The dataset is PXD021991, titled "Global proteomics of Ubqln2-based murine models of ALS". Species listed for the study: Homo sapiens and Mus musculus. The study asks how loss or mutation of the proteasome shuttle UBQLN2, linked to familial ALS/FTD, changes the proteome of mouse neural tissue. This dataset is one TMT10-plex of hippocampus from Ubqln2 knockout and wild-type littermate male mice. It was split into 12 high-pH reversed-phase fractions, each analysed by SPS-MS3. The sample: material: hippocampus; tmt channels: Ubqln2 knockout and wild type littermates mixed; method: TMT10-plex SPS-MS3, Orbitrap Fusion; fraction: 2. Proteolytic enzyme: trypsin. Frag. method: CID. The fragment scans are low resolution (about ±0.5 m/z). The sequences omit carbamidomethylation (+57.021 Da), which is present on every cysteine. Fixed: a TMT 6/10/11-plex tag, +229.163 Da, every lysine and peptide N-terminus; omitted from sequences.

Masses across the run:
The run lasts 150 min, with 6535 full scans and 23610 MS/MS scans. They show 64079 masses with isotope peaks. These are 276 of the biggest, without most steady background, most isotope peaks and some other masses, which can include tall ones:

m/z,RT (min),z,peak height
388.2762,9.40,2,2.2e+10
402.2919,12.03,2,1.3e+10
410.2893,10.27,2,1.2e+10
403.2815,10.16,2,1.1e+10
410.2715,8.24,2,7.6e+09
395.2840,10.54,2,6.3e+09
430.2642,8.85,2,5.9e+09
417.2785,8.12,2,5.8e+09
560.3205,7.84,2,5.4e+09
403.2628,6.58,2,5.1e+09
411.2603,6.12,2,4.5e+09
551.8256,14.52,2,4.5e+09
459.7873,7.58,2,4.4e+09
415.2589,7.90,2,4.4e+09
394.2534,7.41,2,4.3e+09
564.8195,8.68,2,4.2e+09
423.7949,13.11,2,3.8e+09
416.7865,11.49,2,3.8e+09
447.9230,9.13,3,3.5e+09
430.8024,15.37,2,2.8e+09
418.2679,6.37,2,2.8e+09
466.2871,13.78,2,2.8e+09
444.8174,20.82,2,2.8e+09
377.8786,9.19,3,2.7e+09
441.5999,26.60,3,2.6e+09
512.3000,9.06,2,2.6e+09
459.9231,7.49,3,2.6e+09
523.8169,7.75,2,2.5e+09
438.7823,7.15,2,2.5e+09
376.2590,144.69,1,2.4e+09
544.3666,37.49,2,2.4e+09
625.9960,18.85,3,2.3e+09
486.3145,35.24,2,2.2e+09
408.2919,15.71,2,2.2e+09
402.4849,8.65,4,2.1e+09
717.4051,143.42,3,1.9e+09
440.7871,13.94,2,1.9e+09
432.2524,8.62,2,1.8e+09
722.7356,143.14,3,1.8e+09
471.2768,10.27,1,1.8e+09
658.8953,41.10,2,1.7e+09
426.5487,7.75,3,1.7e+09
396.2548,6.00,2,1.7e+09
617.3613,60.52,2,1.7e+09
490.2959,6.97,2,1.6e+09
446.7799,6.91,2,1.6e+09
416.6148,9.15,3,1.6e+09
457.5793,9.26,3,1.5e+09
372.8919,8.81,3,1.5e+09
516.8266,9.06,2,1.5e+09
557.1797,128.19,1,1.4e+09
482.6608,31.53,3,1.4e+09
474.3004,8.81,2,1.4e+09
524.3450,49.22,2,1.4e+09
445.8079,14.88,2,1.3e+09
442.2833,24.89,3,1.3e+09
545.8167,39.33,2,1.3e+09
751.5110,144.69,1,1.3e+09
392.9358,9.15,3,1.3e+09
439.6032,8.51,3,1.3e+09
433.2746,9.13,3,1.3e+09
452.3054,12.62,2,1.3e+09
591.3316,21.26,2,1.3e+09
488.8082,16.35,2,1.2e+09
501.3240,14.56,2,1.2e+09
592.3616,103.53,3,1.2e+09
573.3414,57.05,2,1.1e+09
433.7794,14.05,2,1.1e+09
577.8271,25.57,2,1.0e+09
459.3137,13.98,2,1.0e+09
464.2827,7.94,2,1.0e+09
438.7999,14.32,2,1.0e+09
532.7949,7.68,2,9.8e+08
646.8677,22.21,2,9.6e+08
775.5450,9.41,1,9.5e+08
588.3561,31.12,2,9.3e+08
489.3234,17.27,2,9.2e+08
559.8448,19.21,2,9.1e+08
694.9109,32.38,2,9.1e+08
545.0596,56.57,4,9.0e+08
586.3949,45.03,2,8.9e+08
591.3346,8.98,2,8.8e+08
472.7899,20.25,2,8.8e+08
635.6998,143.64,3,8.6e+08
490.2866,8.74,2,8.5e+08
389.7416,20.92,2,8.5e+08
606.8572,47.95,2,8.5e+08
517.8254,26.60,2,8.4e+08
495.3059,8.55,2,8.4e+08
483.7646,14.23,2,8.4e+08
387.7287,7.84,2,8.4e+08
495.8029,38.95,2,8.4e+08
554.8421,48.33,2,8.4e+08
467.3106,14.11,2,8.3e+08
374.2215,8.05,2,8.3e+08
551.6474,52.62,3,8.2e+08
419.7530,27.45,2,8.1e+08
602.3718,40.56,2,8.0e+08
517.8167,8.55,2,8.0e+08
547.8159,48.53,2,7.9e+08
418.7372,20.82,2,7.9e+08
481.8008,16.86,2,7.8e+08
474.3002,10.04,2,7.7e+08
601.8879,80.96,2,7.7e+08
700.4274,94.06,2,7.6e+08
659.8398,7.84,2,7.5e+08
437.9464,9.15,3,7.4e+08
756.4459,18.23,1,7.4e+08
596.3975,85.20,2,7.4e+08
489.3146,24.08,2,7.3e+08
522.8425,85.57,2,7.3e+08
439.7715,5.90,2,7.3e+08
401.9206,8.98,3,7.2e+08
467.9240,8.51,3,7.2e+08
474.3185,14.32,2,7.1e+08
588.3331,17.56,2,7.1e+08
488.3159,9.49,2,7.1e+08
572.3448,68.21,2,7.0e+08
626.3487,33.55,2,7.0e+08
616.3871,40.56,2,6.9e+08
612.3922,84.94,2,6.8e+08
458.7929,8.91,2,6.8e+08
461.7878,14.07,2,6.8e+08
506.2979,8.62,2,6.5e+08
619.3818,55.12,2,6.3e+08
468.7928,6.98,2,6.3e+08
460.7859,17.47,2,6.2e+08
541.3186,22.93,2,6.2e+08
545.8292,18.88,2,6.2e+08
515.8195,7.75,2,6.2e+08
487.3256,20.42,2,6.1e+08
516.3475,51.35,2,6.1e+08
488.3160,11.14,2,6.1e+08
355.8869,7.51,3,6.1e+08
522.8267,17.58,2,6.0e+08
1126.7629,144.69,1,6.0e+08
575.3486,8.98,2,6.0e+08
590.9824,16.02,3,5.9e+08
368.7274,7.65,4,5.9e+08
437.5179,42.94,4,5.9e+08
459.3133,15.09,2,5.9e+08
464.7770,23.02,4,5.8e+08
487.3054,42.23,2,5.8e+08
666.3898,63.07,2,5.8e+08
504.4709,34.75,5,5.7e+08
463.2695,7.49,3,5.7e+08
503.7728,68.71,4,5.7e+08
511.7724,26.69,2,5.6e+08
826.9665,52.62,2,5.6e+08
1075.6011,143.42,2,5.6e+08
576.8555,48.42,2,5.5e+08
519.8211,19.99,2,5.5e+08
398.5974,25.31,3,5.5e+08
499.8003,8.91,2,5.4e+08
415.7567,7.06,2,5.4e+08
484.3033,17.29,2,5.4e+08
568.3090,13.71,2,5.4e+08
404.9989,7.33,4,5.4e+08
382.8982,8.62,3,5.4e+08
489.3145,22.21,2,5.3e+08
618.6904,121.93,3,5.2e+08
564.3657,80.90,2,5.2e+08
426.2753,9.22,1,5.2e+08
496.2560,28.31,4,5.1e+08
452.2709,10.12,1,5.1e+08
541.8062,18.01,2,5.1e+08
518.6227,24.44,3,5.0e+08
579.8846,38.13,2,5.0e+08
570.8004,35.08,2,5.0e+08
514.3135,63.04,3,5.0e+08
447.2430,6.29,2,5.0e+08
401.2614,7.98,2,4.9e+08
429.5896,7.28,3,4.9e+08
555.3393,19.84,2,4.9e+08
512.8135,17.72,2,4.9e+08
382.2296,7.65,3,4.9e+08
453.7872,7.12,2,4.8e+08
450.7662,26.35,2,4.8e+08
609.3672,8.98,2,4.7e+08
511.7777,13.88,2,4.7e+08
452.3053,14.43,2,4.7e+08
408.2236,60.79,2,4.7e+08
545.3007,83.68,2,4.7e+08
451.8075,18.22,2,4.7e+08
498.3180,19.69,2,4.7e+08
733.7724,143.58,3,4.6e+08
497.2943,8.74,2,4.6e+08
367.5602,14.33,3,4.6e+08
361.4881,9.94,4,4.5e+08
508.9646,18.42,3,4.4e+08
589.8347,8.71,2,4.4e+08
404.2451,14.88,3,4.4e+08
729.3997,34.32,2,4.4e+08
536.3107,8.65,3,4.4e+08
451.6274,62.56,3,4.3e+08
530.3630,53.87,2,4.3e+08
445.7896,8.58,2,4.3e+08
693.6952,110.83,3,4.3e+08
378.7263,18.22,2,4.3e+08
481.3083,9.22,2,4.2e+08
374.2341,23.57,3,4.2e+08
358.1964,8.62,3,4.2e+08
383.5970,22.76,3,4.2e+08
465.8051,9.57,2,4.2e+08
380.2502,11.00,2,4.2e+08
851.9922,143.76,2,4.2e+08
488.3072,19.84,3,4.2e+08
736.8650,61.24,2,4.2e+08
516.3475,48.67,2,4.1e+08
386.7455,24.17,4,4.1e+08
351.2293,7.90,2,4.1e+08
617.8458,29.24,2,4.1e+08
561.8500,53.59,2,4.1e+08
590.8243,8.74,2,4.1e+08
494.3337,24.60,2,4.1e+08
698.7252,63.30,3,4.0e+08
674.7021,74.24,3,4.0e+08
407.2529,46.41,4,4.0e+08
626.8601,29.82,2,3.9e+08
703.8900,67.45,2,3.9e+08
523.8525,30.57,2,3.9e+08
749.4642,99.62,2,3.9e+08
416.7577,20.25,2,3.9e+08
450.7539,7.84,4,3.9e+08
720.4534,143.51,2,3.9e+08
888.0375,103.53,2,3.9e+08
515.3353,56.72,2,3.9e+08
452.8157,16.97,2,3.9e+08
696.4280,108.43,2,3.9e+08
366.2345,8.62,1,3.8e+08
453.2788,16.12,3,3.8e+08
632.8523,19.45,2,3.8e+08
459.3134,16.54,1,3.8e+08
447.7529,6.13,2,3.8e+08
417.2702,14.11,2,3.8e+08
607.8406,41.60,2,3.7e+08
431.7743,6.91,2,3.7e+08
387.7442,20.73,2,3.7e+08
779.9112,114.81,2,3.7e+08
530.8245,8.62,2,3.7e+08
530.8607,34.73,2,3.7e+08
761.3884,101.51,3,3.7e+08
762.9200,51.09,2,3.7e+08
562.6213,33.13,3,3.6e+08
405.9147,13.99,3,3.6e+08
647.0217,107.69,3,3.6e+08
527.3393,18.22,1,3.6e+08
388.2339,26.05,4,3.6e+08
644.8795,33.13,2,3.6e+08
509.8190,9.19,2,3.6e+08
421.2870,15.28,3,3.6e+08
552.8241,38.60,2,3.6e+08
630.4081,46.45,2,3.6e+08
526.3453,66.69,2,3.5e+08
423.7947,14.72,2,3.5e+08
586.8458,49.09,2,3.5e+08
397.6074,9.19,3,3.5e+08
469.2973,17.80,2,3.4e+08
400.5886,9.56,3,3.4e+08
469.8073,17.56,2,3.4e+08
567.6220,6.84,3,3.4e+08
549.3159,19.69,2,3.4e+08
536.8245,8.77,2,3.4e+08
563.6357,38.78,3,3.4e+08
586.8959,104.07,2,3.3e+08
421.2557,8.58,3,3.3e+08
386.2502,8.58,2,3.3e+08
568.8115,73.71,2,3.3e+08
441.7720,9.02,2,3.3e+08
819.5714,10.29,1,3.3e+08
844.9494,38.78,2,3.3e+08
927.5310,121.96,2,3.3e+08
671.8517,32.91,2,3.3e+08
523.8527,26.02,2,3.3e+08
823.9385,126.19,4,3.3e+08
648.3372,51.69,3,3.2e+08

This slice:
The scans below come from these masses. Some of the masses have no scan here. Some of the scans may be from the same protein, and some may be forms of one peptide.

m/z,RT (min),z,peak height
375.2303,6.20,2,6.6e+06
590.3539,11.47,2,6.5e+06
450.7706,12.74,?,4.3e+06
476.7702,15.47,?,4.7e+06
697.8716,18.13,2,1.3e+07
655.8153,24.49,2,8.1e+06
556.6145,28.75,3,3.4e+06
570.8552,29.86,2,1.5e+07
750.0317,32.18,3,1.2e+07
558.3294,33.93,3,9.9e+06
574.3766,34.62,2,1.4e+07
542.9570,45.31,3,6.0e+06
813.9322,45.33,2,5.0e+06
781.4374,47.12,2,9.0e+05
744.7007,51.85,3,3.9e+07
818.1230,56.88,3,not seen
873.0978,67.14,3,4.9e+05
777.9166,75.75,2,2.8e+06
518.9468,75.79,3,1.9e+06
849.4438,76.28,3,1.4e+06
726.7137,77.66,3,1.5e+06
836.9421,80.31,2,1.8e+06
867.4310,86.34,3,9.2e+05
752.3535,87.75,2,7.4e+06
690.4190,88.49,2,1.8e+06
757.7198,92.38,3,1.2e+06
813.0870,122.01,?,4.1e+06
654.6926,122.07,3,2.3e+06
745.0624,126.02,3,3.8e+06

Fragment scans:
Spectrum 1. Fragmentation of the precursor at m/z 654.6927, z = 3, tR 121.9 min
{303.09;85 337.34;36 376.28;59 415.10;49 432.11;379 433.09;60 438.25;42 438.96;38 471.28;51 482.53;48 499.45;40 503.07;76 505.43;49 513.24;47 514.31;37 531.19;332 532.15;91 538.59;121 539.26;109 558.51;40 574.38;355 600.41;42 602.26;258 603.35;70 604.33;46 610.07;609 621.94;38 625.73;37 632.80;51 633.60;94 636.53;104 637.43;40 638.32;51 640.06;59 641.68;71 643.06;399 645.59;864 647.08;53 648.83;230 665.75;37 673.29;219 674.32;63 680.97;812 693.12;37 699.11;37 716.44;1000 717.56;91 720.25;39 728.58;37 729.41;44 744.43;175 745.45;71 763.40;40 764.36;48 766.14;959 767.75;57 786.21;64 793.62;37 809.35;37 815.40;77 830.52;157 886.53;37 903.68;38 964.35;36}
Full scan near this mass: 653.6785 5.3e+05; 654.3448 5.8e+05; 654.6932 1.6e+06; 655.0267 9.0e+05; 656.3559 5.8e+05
Identified fragments: 303.09 = y2 +QR; 432.11 = y3 +E; 531.19 = y4 +V; 602.26 = y5 +A; 673.29 = y6 +A; 744.43 = y7 +A; 815.40 = y8 +A; 538.59 = b10^2; 574.38 = b11^2 +A; 610.07 = b12^2 +A; 645.59 = b13^2 +A; 680.97 = b14^2 +A; 716.44 = b15^2 +A; 766.14 = b16^2 +V; 830.52 = b17^2 +E; 415.10 = y3-17; 513.24 = y4-18; 636.53 = b13-18^2; 648.83 = prec-18^3; 433.09 = y3 iso1; 532.15 = y4 iso1; 603.35 = y5 iso1; 674.32 = y6 iso1; 745.45 = y7 iso1
Sequences that fit:
1. YGLSAAAAAAAAAAAVEQR [0.99]
From: Probable E3 ubiquitin-protein ligase IRF2BPL (Irf2bpl, Q8K3X4)

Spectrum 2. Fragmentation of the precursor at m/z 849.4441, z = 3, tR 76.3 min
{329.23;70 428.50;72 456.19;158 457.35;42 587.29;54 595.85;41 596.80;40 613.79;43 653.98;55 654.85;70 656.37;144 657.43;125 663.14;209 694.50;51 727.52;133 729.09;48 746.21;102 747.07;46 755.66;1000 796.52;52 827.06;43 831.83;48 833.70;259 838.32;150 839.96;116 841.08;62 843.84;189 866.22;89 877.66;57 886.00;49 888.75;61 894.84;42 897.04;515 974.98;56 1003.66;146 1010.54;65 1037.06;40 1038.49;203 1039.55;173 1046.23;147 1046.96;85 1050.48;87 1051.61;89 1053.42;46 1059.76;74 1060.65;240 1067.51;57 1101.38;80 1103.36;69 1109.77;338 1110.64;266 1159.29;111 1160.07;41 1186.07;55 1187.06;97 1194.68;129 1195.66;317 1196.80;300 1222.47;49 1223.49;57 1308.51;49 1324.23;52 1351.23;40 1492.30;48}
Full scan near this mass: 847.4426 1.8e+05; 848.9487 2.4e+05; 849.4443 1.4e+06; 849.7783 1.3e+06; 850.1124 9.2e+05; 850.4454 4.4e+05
Identified fragments: 456.19 = y4; 1067.51 = y10; 1109.77 = y21^2; 329.23 = b1 +V; 656.37 = b5; 755.66 = b6 +V; 1038.49 = b8 +PW; 1222.47 = b10 +PS; 1046.23 = b18^2; 1187.06 = b21^2 +PPS; 1050.48 = y10-17; 1037.06 = b18-18^2; 727.52 = a6; 1010.54 = a8; 1194.68 = a10; 663.14 = y12^2 or y19-18^3; 843.84 = prec-18^3; 457.35 = y4 iso1
Sequences that fit:
1. VVNGGVPWPSPCPSPSSRPPSR [0.85]
From: Ataxin 2 (Atxn2, E9QM77)

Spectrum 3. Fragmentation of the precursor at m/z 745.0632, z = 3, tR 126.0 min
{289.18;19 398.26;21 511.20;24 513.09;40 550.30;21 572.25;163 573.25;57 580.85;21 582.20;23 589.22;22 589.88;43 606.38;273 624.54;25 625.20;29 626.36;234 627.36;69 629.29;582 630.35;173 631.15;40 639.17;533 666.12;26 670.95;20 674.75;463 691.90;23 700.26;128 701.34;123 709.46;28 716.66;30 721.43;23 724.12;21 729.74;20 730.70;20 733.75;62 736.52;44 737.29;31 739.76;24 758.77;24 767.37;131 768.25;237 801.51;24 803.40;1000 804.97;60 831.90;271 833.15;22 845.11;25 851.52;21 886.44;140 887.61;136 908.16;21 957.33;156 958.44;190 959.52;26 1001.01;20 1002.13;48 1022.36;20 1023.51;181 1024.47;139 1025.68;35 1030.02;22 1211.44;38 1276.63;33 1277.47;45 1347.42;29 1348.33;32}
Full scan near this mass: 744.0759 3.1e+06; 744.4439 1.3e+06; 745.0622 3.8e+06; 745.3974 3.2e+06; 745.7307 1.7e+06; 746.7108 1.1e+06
Identified fragments: 289.18 = y3 +GGR; 572.25 = y5 +PW; 629.29 = y6 +G; 700.26 = y7 +A; 886.44 = y8 +W; 957.33 = y9 +A; 691.90 = y14^2; 626.36 = b4; 851.52 = b6 +PQ; 1023.51 = b8 +GD; 589.22 = b10^2 +PG; 1276.63 = b11 +V; 639.17 = b11^2; 674.75 = b12^2 +A; 767.37 = b13^2 +W; 803.40 = b14^2 +A; 831.90 = b15^2 +G; 1030.02 = b19^2; 573.25 = y5 iso1; 627.36 = b4 iso1; 630.35 = y6 iso1; 1024.47 = b8 iso1
Sequences that fit:
1. PSVLPQGDPGVAWAGPWGGR [0.99]
From: Dendrin (Ddn, Q80TS7)

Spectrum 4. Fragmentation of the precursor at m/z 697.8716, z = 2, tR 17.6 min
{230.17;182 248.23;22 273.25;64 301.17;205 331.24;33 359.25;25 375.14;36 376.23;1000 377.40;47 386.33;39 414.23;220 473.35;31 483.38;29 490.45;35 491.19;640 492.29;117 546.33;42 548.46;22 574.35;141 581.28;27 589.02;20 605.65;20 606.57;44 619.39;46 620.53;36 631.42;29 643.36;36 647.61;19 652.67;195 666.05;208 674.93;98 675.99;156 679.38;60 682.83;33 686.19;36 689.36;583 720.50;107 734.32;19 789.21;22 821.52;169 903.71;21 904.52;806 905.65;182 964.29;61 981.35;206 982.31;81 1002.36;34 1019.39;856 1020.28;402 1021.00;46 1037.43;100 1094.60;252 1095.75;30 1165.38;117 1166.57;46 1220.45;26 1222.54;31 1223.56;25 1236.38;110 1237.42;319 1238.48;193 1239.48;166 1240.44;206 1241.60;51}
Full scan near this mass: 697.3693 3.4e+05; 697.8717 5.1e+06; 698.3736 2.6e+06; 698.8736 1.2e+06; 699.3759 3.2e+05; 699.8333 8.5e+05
Identified fragments: 376.23 = y1 +K; 491.19 = y2 +D; 720.50 = y4 +ND; 821.52 = y5 +T; 981.35 = y6 +C; 1094.60 = y7 +L; 301.17 = b1 +A; 414.23 = b2 +L; 574.35 = b3 +C; 789.21 = b5 +TN; 904.52 = b6 +D; 1019.39 = b7 +D; 359.25 = y1-17; 473.35 = y2-18; 1002.36 = b7-17; 273.25 = a1; 386.33 = a2; 546.33 = a3; 377.40 = y1 iso1; 492.29 = y2 iso1; 905.65 = b6 iso1; 982.31 = y6 iso1; 1020.28 = b7 iso1; 1095.75 = y7 iso1
Sequences that fit:
1. ALCTNDDK [0.99]
From: Rho GTPase-activating protein 35 (Arhgap35, Q91YM2)

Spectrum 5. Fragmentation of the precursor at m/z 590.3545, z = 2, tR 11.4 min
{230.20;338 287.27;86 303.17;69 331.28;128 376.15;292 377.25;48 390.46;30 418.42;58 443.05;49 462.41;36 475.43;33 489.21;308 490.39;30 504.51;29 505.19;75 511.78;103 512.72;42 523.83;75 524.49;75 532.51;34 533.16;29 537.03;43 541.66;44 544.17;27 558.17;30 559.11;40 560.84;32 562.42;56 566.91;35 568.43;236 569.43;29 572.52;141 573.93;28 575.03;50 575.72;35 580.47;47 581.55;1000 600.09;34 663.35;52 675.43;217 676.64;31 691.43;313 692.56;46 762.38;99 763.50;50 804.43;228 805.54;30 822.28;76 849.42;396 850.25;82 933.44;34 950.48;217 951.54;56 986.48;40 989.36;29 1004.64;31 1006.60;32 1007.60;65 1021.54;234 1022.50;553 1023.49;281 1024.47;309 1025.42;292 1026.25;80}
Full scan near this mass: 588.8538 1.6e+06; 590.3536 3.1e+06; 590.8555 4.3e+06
Identified fragments: 376.15 = y1 +K; 489.21 = y2 +I; 675.43 = y4 +GE; 762.38 = y5 +S; 849.42 = y6 +S; 331.28 = b1 +T; 505.19 = b3 +SS; 562.42 = b4 +G; 691.43 = b5 +E; 804.43 = b6 +I; 544.17 = b4-18; 303.17 = a1; 581.55 = prec-18^2; 377.25 = y1 iso1; 490.39 = y2 iso1; 692.56 = b5 iso1; 763.50 = y5 iso1; 805.54 = b6 iso1; 850.25 = y6 iso1
Sequences that fit:
1. TSSGEIK [0.99]
From: Zinc finger protein 592 (Znf592, Q8BHZ4) (or a close relative)

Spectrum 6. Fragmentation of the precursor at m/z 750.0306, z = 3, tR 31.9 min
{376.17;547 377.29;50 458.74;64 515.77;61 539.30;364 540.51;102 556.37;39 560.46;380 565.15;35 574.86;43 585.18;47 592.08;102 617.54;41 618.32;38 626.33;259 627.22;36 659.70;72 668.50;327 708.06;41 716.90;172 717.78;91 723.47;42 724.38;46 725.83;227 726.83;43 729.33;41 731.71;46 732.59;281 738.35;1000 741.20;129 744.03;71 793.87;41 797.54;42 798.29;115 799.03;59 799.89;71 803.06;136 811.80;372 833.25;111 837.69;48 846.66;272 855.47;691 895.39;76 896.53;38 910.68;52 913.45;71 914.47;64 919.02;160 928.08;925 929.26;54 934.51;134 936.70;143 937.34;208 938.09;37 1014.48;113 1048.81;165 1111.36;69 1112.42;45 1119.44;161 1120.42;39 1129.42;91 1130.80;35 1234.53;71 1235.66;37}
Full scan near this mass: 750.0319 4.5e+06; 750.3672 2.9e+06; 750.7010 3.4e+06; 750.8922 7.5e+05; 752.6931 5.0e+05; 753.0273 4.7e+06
Identified fragments: 376.17 = y1 +K; 539.30 = y2 +Y; 626.33 = y3 +S; 741.20 = y4 +D; 798.29 = y5 +G; 913.45 = y6 +D; 1014.48 = y7 +T; 1129.42 = y8 +D; 565.15 = y8^2; 585.18 = b4; 732.59 = b5 +M[Oxidation]; 833.25 = b6 +T; 934.51 = b7 +T; 1119.44 = b9 +NA; 560.46 = b9^2; 1234.53 = b10 +D; 668.50 = b11^2 +T; 725.83 = b12^2 +D; 811.80 = b14^2 +GD; 855.47 = b15^2 +S; 937.34 = b16^2 +Y; 724.38 = y4-17; 895.39 = y6-18; 716.90 = b12-18^2; 803.06 = b14-18^2; 846.66 = b15-18^2; 928.08 = b16-18^2; 377.29 = y1 iso1; 627.22 = y3 iso1; 1120.42 = b9 iso1; 1235.66 = b10 iso1
Sequences that fit:
1. GLGQM[Oxidation]TTNADTDGDSYK [0.99]
From: Beta-adducin (Add2, Q9QYB8)

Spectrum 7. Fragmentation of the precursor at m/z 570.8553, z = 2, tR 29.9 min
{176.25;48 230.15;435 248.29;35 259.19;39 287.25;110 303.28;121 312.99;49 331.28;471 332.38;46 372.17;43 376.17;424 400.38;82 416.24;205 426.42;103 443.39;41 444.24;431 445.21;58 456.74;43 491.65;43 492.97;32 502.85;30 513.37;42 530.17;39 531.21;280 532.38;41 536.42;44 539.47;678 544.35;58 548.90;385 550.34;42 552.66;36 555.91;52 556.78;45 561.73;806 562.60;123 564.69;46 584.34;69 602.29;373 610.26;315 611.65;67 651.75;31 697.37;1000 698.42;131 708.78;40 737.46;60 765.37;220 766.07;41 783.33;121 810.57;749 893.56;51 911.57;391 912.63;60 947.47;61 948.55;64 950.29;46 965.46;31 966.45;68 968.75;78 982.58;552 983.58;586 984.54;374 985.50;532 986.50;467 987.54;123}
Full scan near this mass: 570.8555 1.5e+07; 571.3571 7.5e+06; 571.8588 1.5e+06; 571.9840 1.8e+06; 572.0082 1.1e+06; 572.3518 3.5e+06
Identified fragments: -
Sequences that fit: no confident match

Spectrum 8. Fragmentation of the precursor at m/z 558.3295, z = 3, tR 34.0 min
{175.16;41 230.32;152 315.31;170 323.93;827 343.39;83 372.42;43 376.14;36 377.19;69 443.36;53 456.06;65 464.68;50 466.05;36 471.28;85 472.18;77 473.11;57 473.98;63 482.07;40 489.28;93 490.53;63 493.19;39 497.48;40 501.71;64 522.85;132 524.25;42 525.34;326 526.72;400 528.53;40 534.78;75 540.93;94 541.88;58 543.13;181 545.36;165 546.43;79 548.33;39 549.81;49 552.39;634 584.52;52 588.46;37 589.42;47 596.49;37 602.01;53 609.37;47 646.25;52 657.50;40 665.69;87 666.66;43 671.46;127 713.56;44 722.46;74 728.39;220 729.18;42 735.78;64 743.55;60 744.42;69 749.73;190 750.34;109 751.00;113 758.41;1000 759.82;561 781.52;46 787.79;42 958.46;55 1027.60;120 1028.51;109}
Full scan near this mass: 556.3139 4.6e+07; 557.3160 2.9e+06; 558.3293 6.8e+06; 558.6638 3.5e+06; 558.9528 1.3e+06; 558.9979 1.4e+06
Identified fragments: 175.16 = y1 +R; 323.93 = y3^2 +NK; 545.36 = y8^2; 602.01 = y9^2 +L; 665.69 = y10^2 +Q; 343.39 = b1 +L; 471.28 = b2 +Q; 584.52 = b3 +L; 671.46 = b4 +S; 728.39 = b5 +G; 1027.60 = b8 +PSD; 749.73 = b10^2 +NK; 743.55 = y4-18; 744.42 = y4-17; 315.31 = a1; 443.36 = a2; 552.39 = prec-18^3
Sequences that fit:
1. LQLSGPSDNKR [0.98]
From: Protein FAM171A2 (Fam171a2, A2A699)

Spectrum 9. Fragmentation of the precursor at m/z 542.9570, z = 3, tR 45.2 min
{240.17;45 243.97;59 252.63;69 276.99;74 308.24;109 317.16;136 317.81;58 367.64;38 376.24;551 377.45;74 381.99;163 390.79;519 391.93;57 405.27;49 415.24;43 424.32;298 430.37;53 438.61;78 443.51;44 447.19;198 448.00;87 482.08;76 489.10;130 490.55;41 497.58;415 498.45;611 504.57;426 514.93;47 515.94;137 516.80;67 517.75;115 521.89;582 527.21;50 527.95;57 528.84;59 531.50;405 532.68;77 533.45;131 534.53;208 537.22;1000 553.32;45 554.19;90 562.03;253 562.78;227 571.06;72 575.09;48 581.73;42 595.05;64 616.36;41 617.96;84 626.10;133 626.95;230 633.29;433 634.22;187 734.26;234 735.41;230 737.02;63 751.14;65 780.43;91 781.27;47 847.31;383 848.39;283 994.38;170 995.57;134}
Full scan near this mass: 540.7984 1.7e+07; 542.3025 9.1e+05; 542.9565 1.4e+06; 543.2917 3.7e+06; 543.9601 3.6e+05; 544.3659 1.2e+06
Identified fragments: 376.24 = y1 +K; 252.63 = y2^2 +Q; 633.29 = y3 +E; 317.16 = y3^2; 780.43 = y4 +M[Oxidation]; 390.79 = y4^2; 447.19 = y5^2 +L; 504.57 = y6^2 +N; 734.26 = b4; 367.64 = b4^2; 847.31 = b5 +L; 424.32 = b5^2; 994.38 = b6 +M[Oxidation]; 497.58 = b6^2; 616.36 = y3-17; 415.24 = b5-18^2; 553.32 = b7-18^2; 626.10 = b8^2 or y8-18^2; 537.22 = prec-18^3; 634.22 = y3 iso1; 781.27 = y4 iso1; 995.57 = b6 iso1
Sequences that fit:
1. QDFNLM[Oxidation]EQK [0.99]
From: Beta-adducin (Add2, Q9QYB8)

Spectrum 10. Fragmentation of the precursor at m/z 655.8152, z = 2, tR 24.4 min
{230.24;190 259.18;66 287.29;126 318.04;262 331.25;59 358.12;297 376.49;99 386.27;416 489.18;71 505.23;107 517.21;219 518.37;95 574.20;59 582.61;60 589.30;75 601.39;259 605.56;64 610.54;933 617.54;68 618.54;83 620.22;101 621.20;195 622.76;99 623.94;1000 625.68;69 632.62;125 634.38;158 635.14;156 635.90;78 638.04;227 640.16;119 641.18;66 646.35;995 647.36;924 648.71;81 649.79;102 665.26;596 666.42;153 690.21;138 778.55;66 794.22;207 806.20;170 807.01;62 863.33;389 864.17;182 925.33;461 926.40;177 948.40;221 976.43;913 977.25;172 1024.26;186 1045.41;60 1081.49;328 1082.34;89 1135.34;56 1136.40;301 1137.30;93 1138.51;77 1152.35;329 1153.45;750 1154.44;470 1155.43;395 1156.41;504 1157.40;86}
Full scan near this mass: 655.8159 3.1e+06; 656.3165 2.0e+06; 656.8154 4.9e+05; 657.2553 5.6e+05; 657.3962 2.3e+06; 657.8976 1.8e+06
Identified fragments: 505.23 = y4; 665.26 = y5 +C; 794.22 = y6 +E; 925.33 = y7 +M; 1024.26 = y8 +V; 287.29 = b1 +G; 386.27 = b2 +V; 517.21 = b3 +M; 646.35 = b4 +E; 806.20 = b5 +C; 863.33 = b6 +G; 976.43 = b7 +I; 1136.40 = b8 +C; 318.04 = y2-17; 259.18 = a1; 358.12 = a2; 489.18 = a3; 948.40 = a7; 518.37 = b3 iso1; 666.42 = y5 iso1; 807.01 = b5 iso1; 864.17 = b6 iso1; 926.40 = y7 iso1; 977.25 = b7 iso1; 1137.30 = b8 iso1
Sequences that fit:
1. GVMECGICR [0.99]
From: Integrin beta-2 (Itgb2, P11835)

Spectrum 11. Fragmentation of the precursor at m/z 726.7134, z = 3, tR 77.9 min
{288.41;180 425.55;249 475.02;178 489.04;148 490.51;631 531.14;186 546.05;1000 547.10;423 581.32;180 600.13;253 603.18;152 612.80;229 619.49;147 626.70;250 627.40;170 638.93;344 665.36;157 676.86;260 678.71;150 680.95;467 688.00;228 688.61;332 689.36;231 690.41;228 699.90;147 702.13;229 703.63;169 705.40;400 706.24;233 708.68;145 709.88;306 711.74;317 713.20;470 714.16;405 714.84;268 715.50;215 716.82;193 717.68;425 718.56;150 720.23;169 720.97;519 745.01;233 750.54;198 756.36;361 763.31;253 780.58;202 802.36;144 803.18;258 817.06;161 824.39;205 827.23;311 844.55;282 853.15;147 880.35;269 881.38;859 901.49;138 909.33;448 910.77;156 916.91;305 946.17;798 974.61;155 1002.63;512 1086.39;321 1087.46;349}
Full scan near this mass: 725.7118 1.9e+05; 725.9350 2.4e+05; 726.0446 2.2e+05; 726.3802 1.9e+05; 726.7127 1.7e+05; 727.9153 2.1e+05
Identified fragments: 756.36 = y6; 827.23 = y7 +A; 1086.39 = y9 +CV; 713.20 = b5; 425.55 = b6^2 +H; 490.51 = b7^2 +E; 626.70 = b9^2 +IC; 711.74 = b11^2 +VA; 780.58 = b12^2 +H; 881.38 = b14^2 +SD; 946.17 = b15^2 +E; 1002.63 = b16^2 +L; 600.13 = b4 or y10^2; 720.97 = prec-18^3
Sequences that fit:
1. DLAALHEICVAHSDELR [0.99]
From: Ras GTPase-activating protein 1 (RASA1, P20936, Homo sapiens)

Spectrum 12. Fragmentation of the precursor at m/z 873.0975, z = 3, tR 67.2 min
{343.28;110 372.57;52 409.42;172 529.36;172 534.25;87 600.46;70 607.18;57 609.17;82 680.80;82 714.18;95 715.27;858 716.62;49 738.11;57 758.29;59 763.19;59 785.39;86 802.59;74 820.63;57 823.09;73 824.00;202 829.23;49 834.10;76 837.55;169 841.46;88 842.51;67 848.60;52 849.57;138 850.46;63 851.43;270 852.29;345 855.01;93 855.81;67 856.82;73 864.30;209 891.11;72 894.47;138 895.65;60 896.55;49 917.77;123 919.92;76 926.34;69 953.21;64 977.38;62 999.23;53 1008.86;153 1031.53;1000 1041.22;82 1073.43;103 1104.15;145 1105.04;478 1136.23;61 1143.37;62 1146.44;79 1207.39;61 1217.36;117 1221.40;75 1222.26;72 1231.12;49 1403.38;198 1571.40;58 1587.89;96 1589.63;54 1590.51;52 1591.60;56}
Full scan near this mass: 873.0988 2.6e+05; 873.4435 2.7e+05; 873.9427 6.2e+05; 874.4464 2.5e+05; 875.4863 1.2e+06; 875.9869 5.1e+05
Identified fragments: 785.39 = y6; 1143.37 = y9 +DDQ; 1403.38 = y11 +FI; 607.18 = b8^2; 680.80 = b9^2 +F; 852.29 = b12^2 +IDD; 1221.40 = b18^2; 609.17 = b3-18; 1031.53 = b15-18^2
Sequences that fit:
1. M[Oxidation]HIVEQTEFIDDQTFQPHR with an M+1 precursor [0.45]
From: Rho GTPase-activating protein 35 (Arhgap35, Q91YM2), if the peptide is right

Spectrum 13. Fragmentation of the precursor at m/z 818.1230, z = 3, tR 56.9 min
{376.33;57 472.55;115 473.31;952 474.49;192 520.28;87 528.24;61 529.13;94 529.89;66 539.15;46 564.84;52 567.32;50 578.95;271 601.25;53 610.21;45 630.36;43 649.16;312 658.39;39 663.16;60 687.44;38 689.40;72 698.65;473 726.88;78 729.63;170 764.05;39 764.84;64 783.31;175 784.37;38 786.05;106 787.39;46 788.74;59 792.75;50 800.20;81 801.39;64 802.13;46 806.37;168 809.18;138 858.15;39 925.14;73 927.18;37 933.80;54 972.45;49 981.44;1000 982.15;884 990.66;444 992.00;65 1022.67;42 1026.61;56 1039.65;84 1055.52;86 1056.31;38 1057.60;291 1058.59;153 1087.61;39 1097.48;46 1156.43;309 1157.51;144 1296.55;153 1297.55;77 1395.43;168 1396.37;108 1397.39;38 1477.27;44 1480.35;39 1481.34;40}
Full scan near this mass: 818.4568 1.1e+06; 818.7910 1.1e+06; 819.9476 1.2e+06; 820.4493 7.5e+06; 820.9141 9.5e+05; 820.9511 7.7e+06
Identified fragments: 376.33 = y1 +K; 473.31 = y2 +P; 687.44 = y4 +TI; 1057.60 = y8; 529.13 = y8^2; 564.84 = y9^2 +A; 1296.55 = y11 +PA; 649.16 = y11^2; 601.25 = b5; 658.39 = b6 +G; 1055.52 = b11; 528.24 = b11^2; 1156.43 = b12 +T; 578.95 = b12^2; 698.65 = b15^2 +PAA; 990.66 = b21^2; 689.40 = b15-18^2; 981.44 = b21-18^2; 630.36 = a6; 474.49 = y2 iso1; 1058.59 = y8 iso1; 1157.51 = b12 iso1; 1297.55 = y11 iso1
Sequences that fit:
1. AASAAGASPAATPAAPESGTIPK [0.99]
From: Alkyldihydroxyacetonephosphate synthase, peroxisomal (Agps, Q8C0I1)

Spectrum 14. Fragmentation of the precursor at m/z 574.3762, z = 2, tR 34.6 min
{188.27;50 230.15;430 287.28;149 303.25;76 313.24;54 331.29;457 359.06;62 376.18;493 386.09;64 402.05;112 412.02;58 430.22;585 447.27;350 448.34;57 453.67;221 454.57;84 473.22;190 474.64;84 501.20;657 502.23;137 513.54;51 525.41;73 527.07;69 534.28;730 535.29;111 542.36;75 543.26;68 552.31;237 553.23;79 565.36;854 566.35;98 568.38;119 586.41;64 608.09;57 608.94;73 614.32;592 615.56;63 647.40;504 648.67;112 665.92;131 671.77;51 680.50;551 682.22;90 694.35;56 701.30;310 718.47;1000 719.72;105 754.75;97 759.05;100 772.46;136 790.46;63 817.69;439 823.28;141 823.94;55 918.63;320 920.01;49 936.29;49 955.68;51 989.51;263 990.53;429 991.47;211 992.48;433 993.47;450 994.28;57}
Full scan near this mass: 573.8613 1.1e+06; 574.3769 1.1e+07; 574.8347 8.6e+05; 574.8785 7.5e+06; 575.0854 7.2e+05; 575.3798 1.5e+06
Identified fragments: 376.18 = y1 +K; 447.27 = y2 +A; 534.28 = y3 +S; 647.40 = y4 +L; 718.47 = y5 +A; 331.29 = b1 +T; 430.22 = b2 +V; 501.20 = b3 +A; 614.32 = b4 +L; 701.30 = b5 +S; 772.46 = b6 +A; 303.25 = a1; 473.22 = a3; 586.41 = a4; 565.36 = prec-18^2; 448.34 = y2 iso1; 502.23 = b3 iso1; 535.29 = y3 iso1
Sequences that fit:
1. TVALSAK [0.99]
From: Probable E3 ubiquitin-protein ligase IRF2BPL (Irf2bpl, Q8K3X4)

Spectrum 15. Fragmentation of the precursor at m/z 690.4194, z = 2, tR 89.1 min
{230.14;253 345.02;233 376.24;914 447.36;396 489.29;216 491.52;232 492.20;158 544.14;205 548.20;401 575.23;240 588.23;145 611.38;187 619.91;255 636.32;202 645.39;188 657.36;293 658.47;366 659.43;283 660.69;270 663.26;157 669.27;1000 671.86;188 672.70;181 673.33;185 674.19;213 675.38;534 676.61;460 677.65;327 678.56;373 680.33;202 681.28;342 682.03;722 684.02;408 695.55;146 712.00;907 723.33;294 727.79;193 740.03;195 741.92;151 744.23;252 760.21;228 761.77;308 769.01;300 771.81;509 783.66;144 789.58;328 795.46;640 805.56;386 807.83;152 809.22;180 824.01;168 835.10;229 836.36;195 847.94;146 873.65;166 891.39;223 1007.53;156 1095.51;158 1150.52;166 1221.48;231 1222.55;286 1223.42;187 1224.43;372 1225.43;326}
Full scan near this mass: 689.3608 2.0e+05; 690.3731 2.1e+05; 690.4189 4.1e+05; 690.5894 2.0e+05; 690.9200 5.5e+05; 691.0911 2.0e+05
Identified fragments: 376.24 = y1 +K; 489.29 = y2 +L; 636.32 = y3 +M[Oxidation]; 723.33 = y4 +S; 836.36 = y5 +I; 544.14 = b3 +NSL; 657.36 = b4 +I; 744.23 = b5 +S; 891.39 = b6 +M[Oxidation]; 681.28 = prec-18^2
Sequences that fit:
1. NSLISM[Oxidation]LK [0.85]
2. NSITVPYK [0.05]
From: P2Y purinoceptor 12 (P2RY12, Q9H244, Homo sapiens)

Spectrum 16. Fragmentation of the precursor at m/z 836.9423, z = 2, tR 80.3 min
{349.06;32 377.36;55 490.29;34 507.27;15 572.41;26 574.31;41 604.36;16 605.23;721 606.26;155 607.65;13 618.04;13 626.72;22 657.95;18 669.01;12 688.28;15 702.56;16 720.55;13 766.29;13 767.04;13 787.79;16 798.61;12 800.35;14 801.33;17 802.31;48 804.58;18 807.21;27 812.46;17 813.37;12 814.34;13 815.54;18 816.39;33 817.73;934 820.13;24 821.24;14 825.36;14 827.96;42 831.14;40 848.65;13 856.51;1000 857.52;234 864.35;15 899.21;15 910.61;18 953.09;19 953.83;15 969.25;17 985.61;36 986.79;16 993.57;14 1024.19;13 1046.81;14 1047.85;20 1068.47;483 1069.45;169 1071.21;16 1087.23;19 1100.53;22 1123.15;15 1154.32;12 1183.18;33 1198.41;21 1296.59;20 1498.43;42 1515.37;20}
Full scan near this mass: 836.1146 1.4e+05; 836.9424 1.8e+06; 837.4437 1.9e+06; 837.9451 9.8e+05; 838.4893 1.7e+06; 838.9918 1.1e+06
Identified fragments: 856.51 = y8; 1068.47 = y10 +PD; 1296.59 = y12 +LD; 377.36 = b1 +F; 490.29 = b2 +L; 605.23 = b3 +D; 817.73 = b5 +PD; 985.61 = b7 +PA; 574.31 = y5-17; 349.06 = a1; 827.96 = prec-18^2; 606.26 = b3 iso1; 857.52 = y8 iso1; 986.79 = b7 iso1; 1069.45 = y10 iso1
Sequences that fit:
1. FLDPDPAPSTLDR [0.99]
From: NAC-alpha domain-containing protein 1 (Nacad, Q5SWP3)

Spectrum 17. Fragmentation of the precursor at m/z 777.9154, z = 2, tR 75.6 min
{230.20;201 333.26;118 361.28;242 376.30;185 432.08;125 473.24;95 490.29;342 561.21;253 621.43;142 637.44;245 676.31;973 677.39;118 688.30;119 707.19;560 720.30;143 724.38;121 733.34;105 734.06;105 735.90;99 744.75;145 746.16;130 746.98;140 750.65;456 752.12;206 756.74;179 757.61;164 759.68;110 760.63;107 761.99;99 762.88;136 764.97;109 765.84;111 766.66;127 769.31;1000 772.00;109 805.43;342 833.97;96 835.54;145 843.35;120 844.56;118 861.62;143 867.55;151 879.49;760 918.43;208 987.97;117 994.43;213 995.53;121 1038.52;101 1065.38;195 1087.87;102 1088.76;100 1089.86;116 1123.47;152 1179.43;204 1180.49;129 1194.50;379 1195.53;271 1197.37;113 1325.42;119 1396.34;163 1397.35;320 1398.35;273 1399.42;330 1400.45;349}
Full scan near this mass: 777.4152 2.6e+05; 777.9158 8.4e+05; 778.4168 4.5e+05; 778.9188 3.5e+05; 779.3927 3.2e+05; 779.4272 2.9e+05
Identified fragments: 376.30 = y1 +K; 490.29 = y2 +N; 637.44 = y3 +F; 750.65 = y4 +L; 879.49 = y5 +E; 994.43 = y6 +D; 1123.47 = y7 +E; 1194.50 = y8 +A; 361.28 = b1 +M; 432.08 = b2 +A; 561.21 = b3 +E; 676.31 = b4 +D; 805.43 = b5 +E; 918.43 = b6 +L; 1065.38 = b7 +F; 1179.43 = b8 +N; 473.24 = y2-17; 733.34 = y4-17; 333.26 = a1; 769.31 = prec-18^2; 677.39 = b4 iso1; 995.53 = y6 iso1; 1180.49 = b8 iso1; 1195.53 = y8 iso1
Sequences that fit:
1. MAEDELFNK [0.99]
From: Nuclear pore complex protein Nup107 (Nup107, Q8BH74)

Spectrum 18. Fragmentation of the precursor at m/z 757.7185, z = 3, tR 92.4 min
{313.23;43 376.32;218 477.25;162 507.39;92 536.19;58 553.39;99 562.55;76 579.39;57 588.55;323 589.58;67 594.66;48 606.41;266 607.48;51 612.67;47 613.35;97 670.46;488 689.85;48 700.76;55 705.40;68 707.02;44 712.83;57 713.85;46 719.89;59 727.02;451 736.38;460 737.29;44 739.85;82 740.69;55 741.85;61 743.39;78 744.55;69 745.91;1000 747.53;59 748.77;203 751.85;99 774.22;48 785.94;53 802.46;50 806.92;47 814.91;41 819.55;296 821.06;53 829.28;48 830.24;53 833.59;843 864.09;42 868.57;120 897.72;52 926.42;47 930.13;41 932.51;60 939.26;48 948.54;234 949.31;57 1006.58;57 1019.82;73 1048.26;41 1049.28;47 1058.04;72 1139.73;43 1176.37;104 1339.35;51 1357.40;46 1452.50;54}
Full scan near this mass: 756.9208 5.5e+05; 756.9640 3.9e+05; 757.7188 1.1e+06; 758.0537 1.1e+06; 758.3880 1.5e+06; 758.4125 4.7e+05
Identified fragments: 376.32 = y1 +K; 477.25 = y2 +T; 606.41 = y3 +E; 819.55 = y5 +NV; 932.51 = y6 +I; 748.77 = y11^2; 864.09 = y13^2 +CA; 1006.58 = b7; 553.39 = b8^2 +V; 588.55 = b9^2 +A; 670.46 = b10^2 +Y; 727.02 = b11^2 +I; 833.59 = b13^2 +NV; 948.54 = b15^2 +ET; 802.46 = y5-17; 739.85 = y11-17^2 or y11-18^2; 751.85 = prec-18^3; 607.48 = y3 iso1
Sequences that fit:
1. SMPCADDVAYINVETK [0.99]
From: GSK3B-interacting protein (Gskip, Q8BGR8)

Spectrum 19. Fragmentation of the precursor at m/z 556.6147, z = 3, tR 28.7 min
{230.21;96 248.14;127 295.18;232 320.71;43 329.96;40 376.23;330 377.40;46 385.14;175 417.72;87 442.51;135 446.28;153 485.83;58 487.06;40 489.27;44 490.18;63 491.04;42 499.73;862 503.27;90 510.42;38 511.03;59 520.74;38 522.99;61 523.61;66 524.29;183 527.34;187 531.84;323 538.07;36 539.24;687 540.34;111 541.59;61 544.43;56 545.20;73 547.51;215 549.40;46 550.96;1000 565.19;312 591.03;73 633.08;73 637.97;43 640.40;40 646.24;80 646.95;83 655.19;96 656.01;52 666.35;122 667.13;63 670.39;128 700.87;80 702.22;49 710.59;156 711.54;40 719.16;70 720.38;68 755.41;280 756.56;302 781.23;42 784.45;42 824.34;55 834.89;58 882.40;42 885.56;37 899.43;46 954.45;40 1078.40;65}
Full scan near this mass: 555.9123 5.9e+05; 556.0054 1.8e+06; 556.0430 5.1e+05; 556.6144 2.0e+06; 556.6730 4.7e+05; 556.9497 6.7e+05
Identified fragments: 376.23 = y1 +K; 539.24 = y2 +Y; 670.39 = y3 +M; 784.45 = y4 +N; 899.43 = y5 +D; 527.34 = b2 +CH; 640.40 = b3 +L; 320.71 = b3^2; 385.14 = b4^2 +E; 442.51 = b5^2 +D; 499.73 = b6^2 +N; 565.19 = b7^2 +M; 646.95 = b8^2 +Y; 550.96 = prec-18^3; 377.40 = y1 iso1; 540.34 = y2 iso1
Sequences that fit:
1. CHLEDNMYK [0.99]
From: Integrin beta-2 (Itgb2, P11835)

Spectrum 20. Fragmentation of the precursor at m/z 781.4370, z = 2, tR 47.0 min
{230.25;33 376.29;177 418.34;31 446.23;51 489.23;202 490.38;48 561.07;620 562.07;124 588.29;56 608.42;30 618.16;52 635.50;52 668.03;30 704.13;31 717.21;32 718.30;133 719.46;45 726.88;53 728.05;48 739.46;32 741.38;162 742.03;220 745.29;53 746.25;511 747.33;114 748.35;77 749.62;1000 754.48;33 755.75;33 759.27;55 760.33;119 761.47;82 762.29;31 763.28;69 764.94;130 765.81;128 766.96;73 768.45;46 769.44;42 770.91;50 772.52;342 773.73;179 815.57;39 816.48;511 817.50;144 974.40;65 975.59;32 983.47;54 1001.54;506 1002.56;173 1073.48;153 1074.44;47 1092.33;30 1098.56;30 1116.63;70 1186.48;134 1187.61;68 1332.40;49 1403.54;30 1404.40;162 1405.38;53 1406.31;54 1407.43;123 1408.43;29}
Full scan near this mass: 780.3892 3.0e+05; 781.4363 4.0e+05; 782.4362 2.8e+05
Identified fragments: 376.29 = y1 +K; 489.23 = y2 +L; 588.29 = y3 +V; 816.48 = y5 +PM; 1001.54 = y7 +GQ; 1116.63 = y8 +D; 446.23 = b2 +SE; 561.07 = b3 +D; 618.16 = b4 +G; 746.25 = b5 +Q; 974.40 = b7 +PM; 1073.48 = b8 +V; 1186.48 = b9 +L; 983.47 = y7-18; 1098.56 = y8-18; 718.30 = a5; 772.52 = prec-18^2; 490.38 = y2 iso1; 562.07 = b3 iso1; 747.33 = b5 iso1; 817.50 = y5 iso1; 975.59 = b7 iso1; 1002.56 = y7 iso1; 1074.44 = b8 iso1; 1187.61 = b9 iso1
Sequences that fit:
1. SEDGQPMVLK [0.99]
From: Lysine-specific demethylase 3B (Kdm3b, Q6ZPY7)

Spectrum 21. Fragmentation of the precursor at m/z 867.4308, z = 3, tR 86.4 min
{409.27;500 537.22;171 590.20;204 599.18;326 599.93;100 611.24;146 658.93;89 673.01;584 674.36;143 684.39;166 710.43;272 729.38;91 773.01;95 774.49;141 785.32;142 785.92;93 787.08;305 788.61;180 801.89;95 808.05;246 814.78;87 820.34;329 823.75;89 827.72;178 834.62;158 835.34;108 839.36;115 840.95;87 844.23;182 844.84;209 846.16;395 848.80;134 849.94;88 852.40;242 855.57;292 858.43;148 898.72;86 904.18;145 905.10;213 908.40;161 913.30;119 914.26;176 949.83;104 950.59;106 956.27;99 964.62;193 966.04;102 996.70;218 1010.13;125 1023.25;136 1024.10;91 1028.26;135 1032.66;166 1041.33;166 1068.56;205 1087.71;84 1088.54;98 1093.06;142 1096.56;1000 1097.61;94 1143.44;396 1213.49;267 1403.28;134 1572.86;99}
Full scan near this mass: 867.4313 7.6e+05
Identified fragments: 409.27 = y3 +PHR; 537.22 = y4 +Q; 684.39 = y5 +F; 785.32 = y6 +T; 1143.44 = y9 +DDQ; 611.24 = b3 +MHI; 710.43 = b4 +V; 839.36 = b5 +E; 1068.56 = b7 +QT; 599.18 = b8^2 +E; 673.01 = b9^2 +F; 729.38 = b10^2 +I; 1572.86 = b11 +D; 787.08 = b11^2; 908.40 = b13^2 +DQ; 1032.66 = b15^2 +TF; 1096.56 = b16^2 +Q; 1213.49 = b18^2 +PH; 1087.71 = b16-18^2
Sequences that fit:
1. MHIVEQTEFIDDQTFQPHR [0.99]
From: Rho GTPase-activating protein 35 (Arhgap35, Q91YM2)

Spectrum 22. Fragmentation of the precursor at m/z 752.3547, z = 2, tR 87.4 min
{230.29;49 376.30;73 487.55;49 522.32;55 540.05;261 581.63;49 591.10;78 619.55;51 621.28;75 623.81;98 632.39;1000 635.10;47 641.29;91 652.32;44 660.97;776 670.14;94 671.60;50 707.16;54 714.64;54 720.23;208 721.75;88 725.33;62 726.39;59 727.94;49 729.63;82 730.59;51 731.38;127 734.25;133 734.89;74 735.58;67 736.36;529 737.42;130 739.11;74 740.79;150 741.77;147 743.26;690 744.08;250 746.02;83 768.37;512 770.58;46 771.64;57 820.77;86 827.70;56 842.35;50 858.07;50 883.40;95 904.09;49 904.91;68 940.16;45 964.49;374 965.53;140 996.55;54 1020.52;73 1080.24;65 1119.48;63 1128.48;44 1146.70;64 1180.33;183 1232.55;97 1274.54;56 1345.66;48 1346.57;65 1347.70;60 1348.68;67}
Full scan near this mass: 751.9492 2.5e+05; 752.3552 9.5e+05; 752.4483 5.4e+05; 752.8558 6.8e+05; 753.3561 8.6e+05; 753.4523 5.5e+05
Identified fragments: 540.05 = y5; 736.36 = y7 +PV; 883.40 = y8 +F; 768.37 = b5; 964.49 = b7 +PV; 743.26 = prec-18^2; 737.42 = y7 iso1; 965.53 = b7 iso1
Sequences that fit:
1. GSSCFPVDTTGF [0.50]
From: Beta-adducin (Add2, Q9QYB8), if the peptide is right

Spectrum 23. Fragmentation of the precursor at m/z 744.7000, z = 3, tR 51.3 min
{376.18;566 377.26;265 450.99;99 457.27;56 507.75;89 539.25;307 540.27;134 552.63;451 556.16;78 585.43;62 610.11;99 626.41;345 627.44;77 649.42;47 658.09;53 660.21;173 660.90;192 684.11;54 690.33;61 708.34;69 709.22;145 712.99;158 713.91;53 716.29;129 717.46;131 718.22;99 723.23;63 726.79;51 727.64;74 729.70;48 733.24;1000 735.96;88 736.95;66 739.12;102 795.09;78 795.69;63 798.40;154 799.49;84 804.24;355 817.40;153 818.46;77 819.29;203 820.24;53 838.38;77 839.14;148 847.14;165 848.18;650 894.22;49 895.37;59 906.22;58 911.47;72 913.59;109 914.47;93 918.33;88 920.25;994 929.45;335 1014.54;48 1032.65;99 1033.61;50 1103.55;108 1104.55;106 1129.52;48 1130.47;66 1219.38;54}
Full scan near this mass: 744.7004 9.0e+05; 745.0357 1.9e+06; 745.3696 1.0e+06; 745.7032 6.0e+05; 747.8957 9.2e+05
Relative to scan 6, this peptide measures about 15.99 Da lighter. Recurring here: scan 6's b4, y1, y2, y3, y5, y6 and y8. Moved by the same mass, divided by the ion's charge: that scan's b5 to 716.29, b6 to 817.40, b7 to 918.33, b9 to 1103.55, b9^2 to 552.63.
Identified fragments: 376.18 = y1 +K; 539.25 = y2 +Y; 626.41 = y3 +S; 798.40 = y5 +GD; 913.59 = y6 +D; 1129.52 = y8 +DT; 658.09 = y10^2 +NA; 708.34 = y11^2 +T; 457.27 = b3 +GLG; 585.43 = b4 +Q; 716.29 = b5 +M; 817.40 = b6 +T; 918.33 = b7 +T; 1032.65 = b8 +N; 1103.55 = b9 +A; 552.63 = b9^2; 610.11 = b10^2 +D; 660.21 = b11^2 +T; 804.24 = b14^2 +DGD; 895.37 = y6-18; 838.38 = b15-18^2; 920.25 = b16-18^2; 507.75 = y7^2 or b8-18^2; 540.27 = y2 iso1; 627.44 = y3 iso1; 799.49 = y5 iso1; 818.46 = b6 iso1; 1033.61 = b8 iso1
Sequences that fit:
1. GLGQMTTNADTDGDSYK [0.99]
From: Beta-adducin (Add2, Q9QYB8)

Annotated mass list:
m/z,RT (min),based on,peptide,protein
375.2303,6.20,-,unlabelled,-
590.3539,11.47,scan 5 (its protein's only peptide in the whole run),TSSGEIK,Znf592 (or a close relative) (rests on one peptide)
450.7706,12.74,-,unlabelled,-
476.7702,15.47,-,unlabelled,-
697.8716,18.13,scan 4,ALCTNDDK,Arhgap35
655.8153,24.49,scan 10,GVMECGICR,Itgb2
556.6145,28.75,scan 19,CHLEDNMYK,Itgb2
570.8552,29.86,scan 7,unlabelled,-
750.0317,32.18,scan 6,GLGQM[Oxidation]TTNADTDGDSYK,Add2
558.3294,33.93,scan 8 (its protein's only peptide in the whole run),LQLSGPSDNKR,Fam171a2 (rests on one peptide)
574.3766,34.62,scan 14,TVALSAK,Irf2bpl
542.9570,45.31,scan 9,QDFNLM[Oxidation]EQK,Add2
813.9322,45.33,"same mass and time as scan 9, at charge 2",QDFNLM[Oxidation]EQK,Add2
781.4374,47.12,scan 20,SEDGQPMVLK,Kdm3b
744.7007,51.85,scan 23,GLGQMTTNADTDGDSYK,Add2
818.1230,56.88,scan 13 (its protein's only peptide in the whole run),AASAAGASPAATPAAPESGTIPK,Agps (rests on one peptide)
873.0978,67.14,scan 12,M[Oxidation]HIVEQTEFIDDQTFQPHR with an M+1 precursor (only a guess),"Arhgap35, if the peptide is right"
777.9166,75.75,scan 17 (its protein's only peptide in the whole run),MAEDELFNK,Nup107 (rests on one peptide)
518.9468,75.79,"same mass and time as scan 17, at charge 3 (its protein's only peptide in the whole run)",MAEDELFNK,Nup107 (rests on one peptide)
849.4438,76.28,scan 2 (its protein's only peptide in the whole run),VVNGGVPWPSPCPSPSSRPPSR,Atxn2 (rests on one peptide)
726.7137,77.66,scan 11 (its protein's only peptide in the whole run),DLAALHEICVAHSDELR,RASA1 (rests on one peptide)
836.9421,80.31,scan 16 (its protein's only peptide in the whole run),FLDPDPAPSTLDR,Nacad (rests on one peptide)
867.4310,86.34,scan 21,MHIVEQTEFIDDQTFQPHR,Arhgap35
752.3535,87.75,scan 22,GSSCFPVDTTGF (uncertain),"Add2, if the peptide is right"
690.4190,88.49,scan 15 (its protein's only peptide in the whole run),NSLISM[Oxidation]LK,P2RY12 (rests on one peptide)
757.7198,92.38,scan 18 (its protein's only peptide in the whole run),SMPCADDVAYINVETK,Gskip (rests on one peptide)
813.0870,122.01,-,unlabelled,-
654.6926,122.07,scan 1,YGLSAAAAAAAAAAAVEQR,Irf2bpl
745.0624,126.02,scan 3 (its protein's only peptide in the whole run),PSVLPQGDPGVAWAGPWGGR,Ddn (rests on one peptide)

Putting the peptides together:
- Scans 1 and 14: 2 peptides of Probable E3 ubiquitin-protein ligase IRF2BPL (Irf2bpl, Q8K3X4). These scans cover residues 80-86 and 130-148 of its 775 residues.
- Scans 4 and 21: 2 peptides of Rho GTPase-activating protein 35 (Arhgap35, Q91YM2). These scans cover residues 91-109 and 618-625 of its 1499 residues. Scan 12 may belong here too.
- Scans 6, 9 and 23: 2 peptides of Beta-adducin (Add2, Q9QYB8). These scans cover residues 43-51 and 664-680 of its 725 residues. Scan 22 may belong here too.
- Scans 10 and 19: 2 peptides of Integrin beta-2 (Itgb2, P11835). These scans cover residues 287-295 and 464-472 of its 771 residues.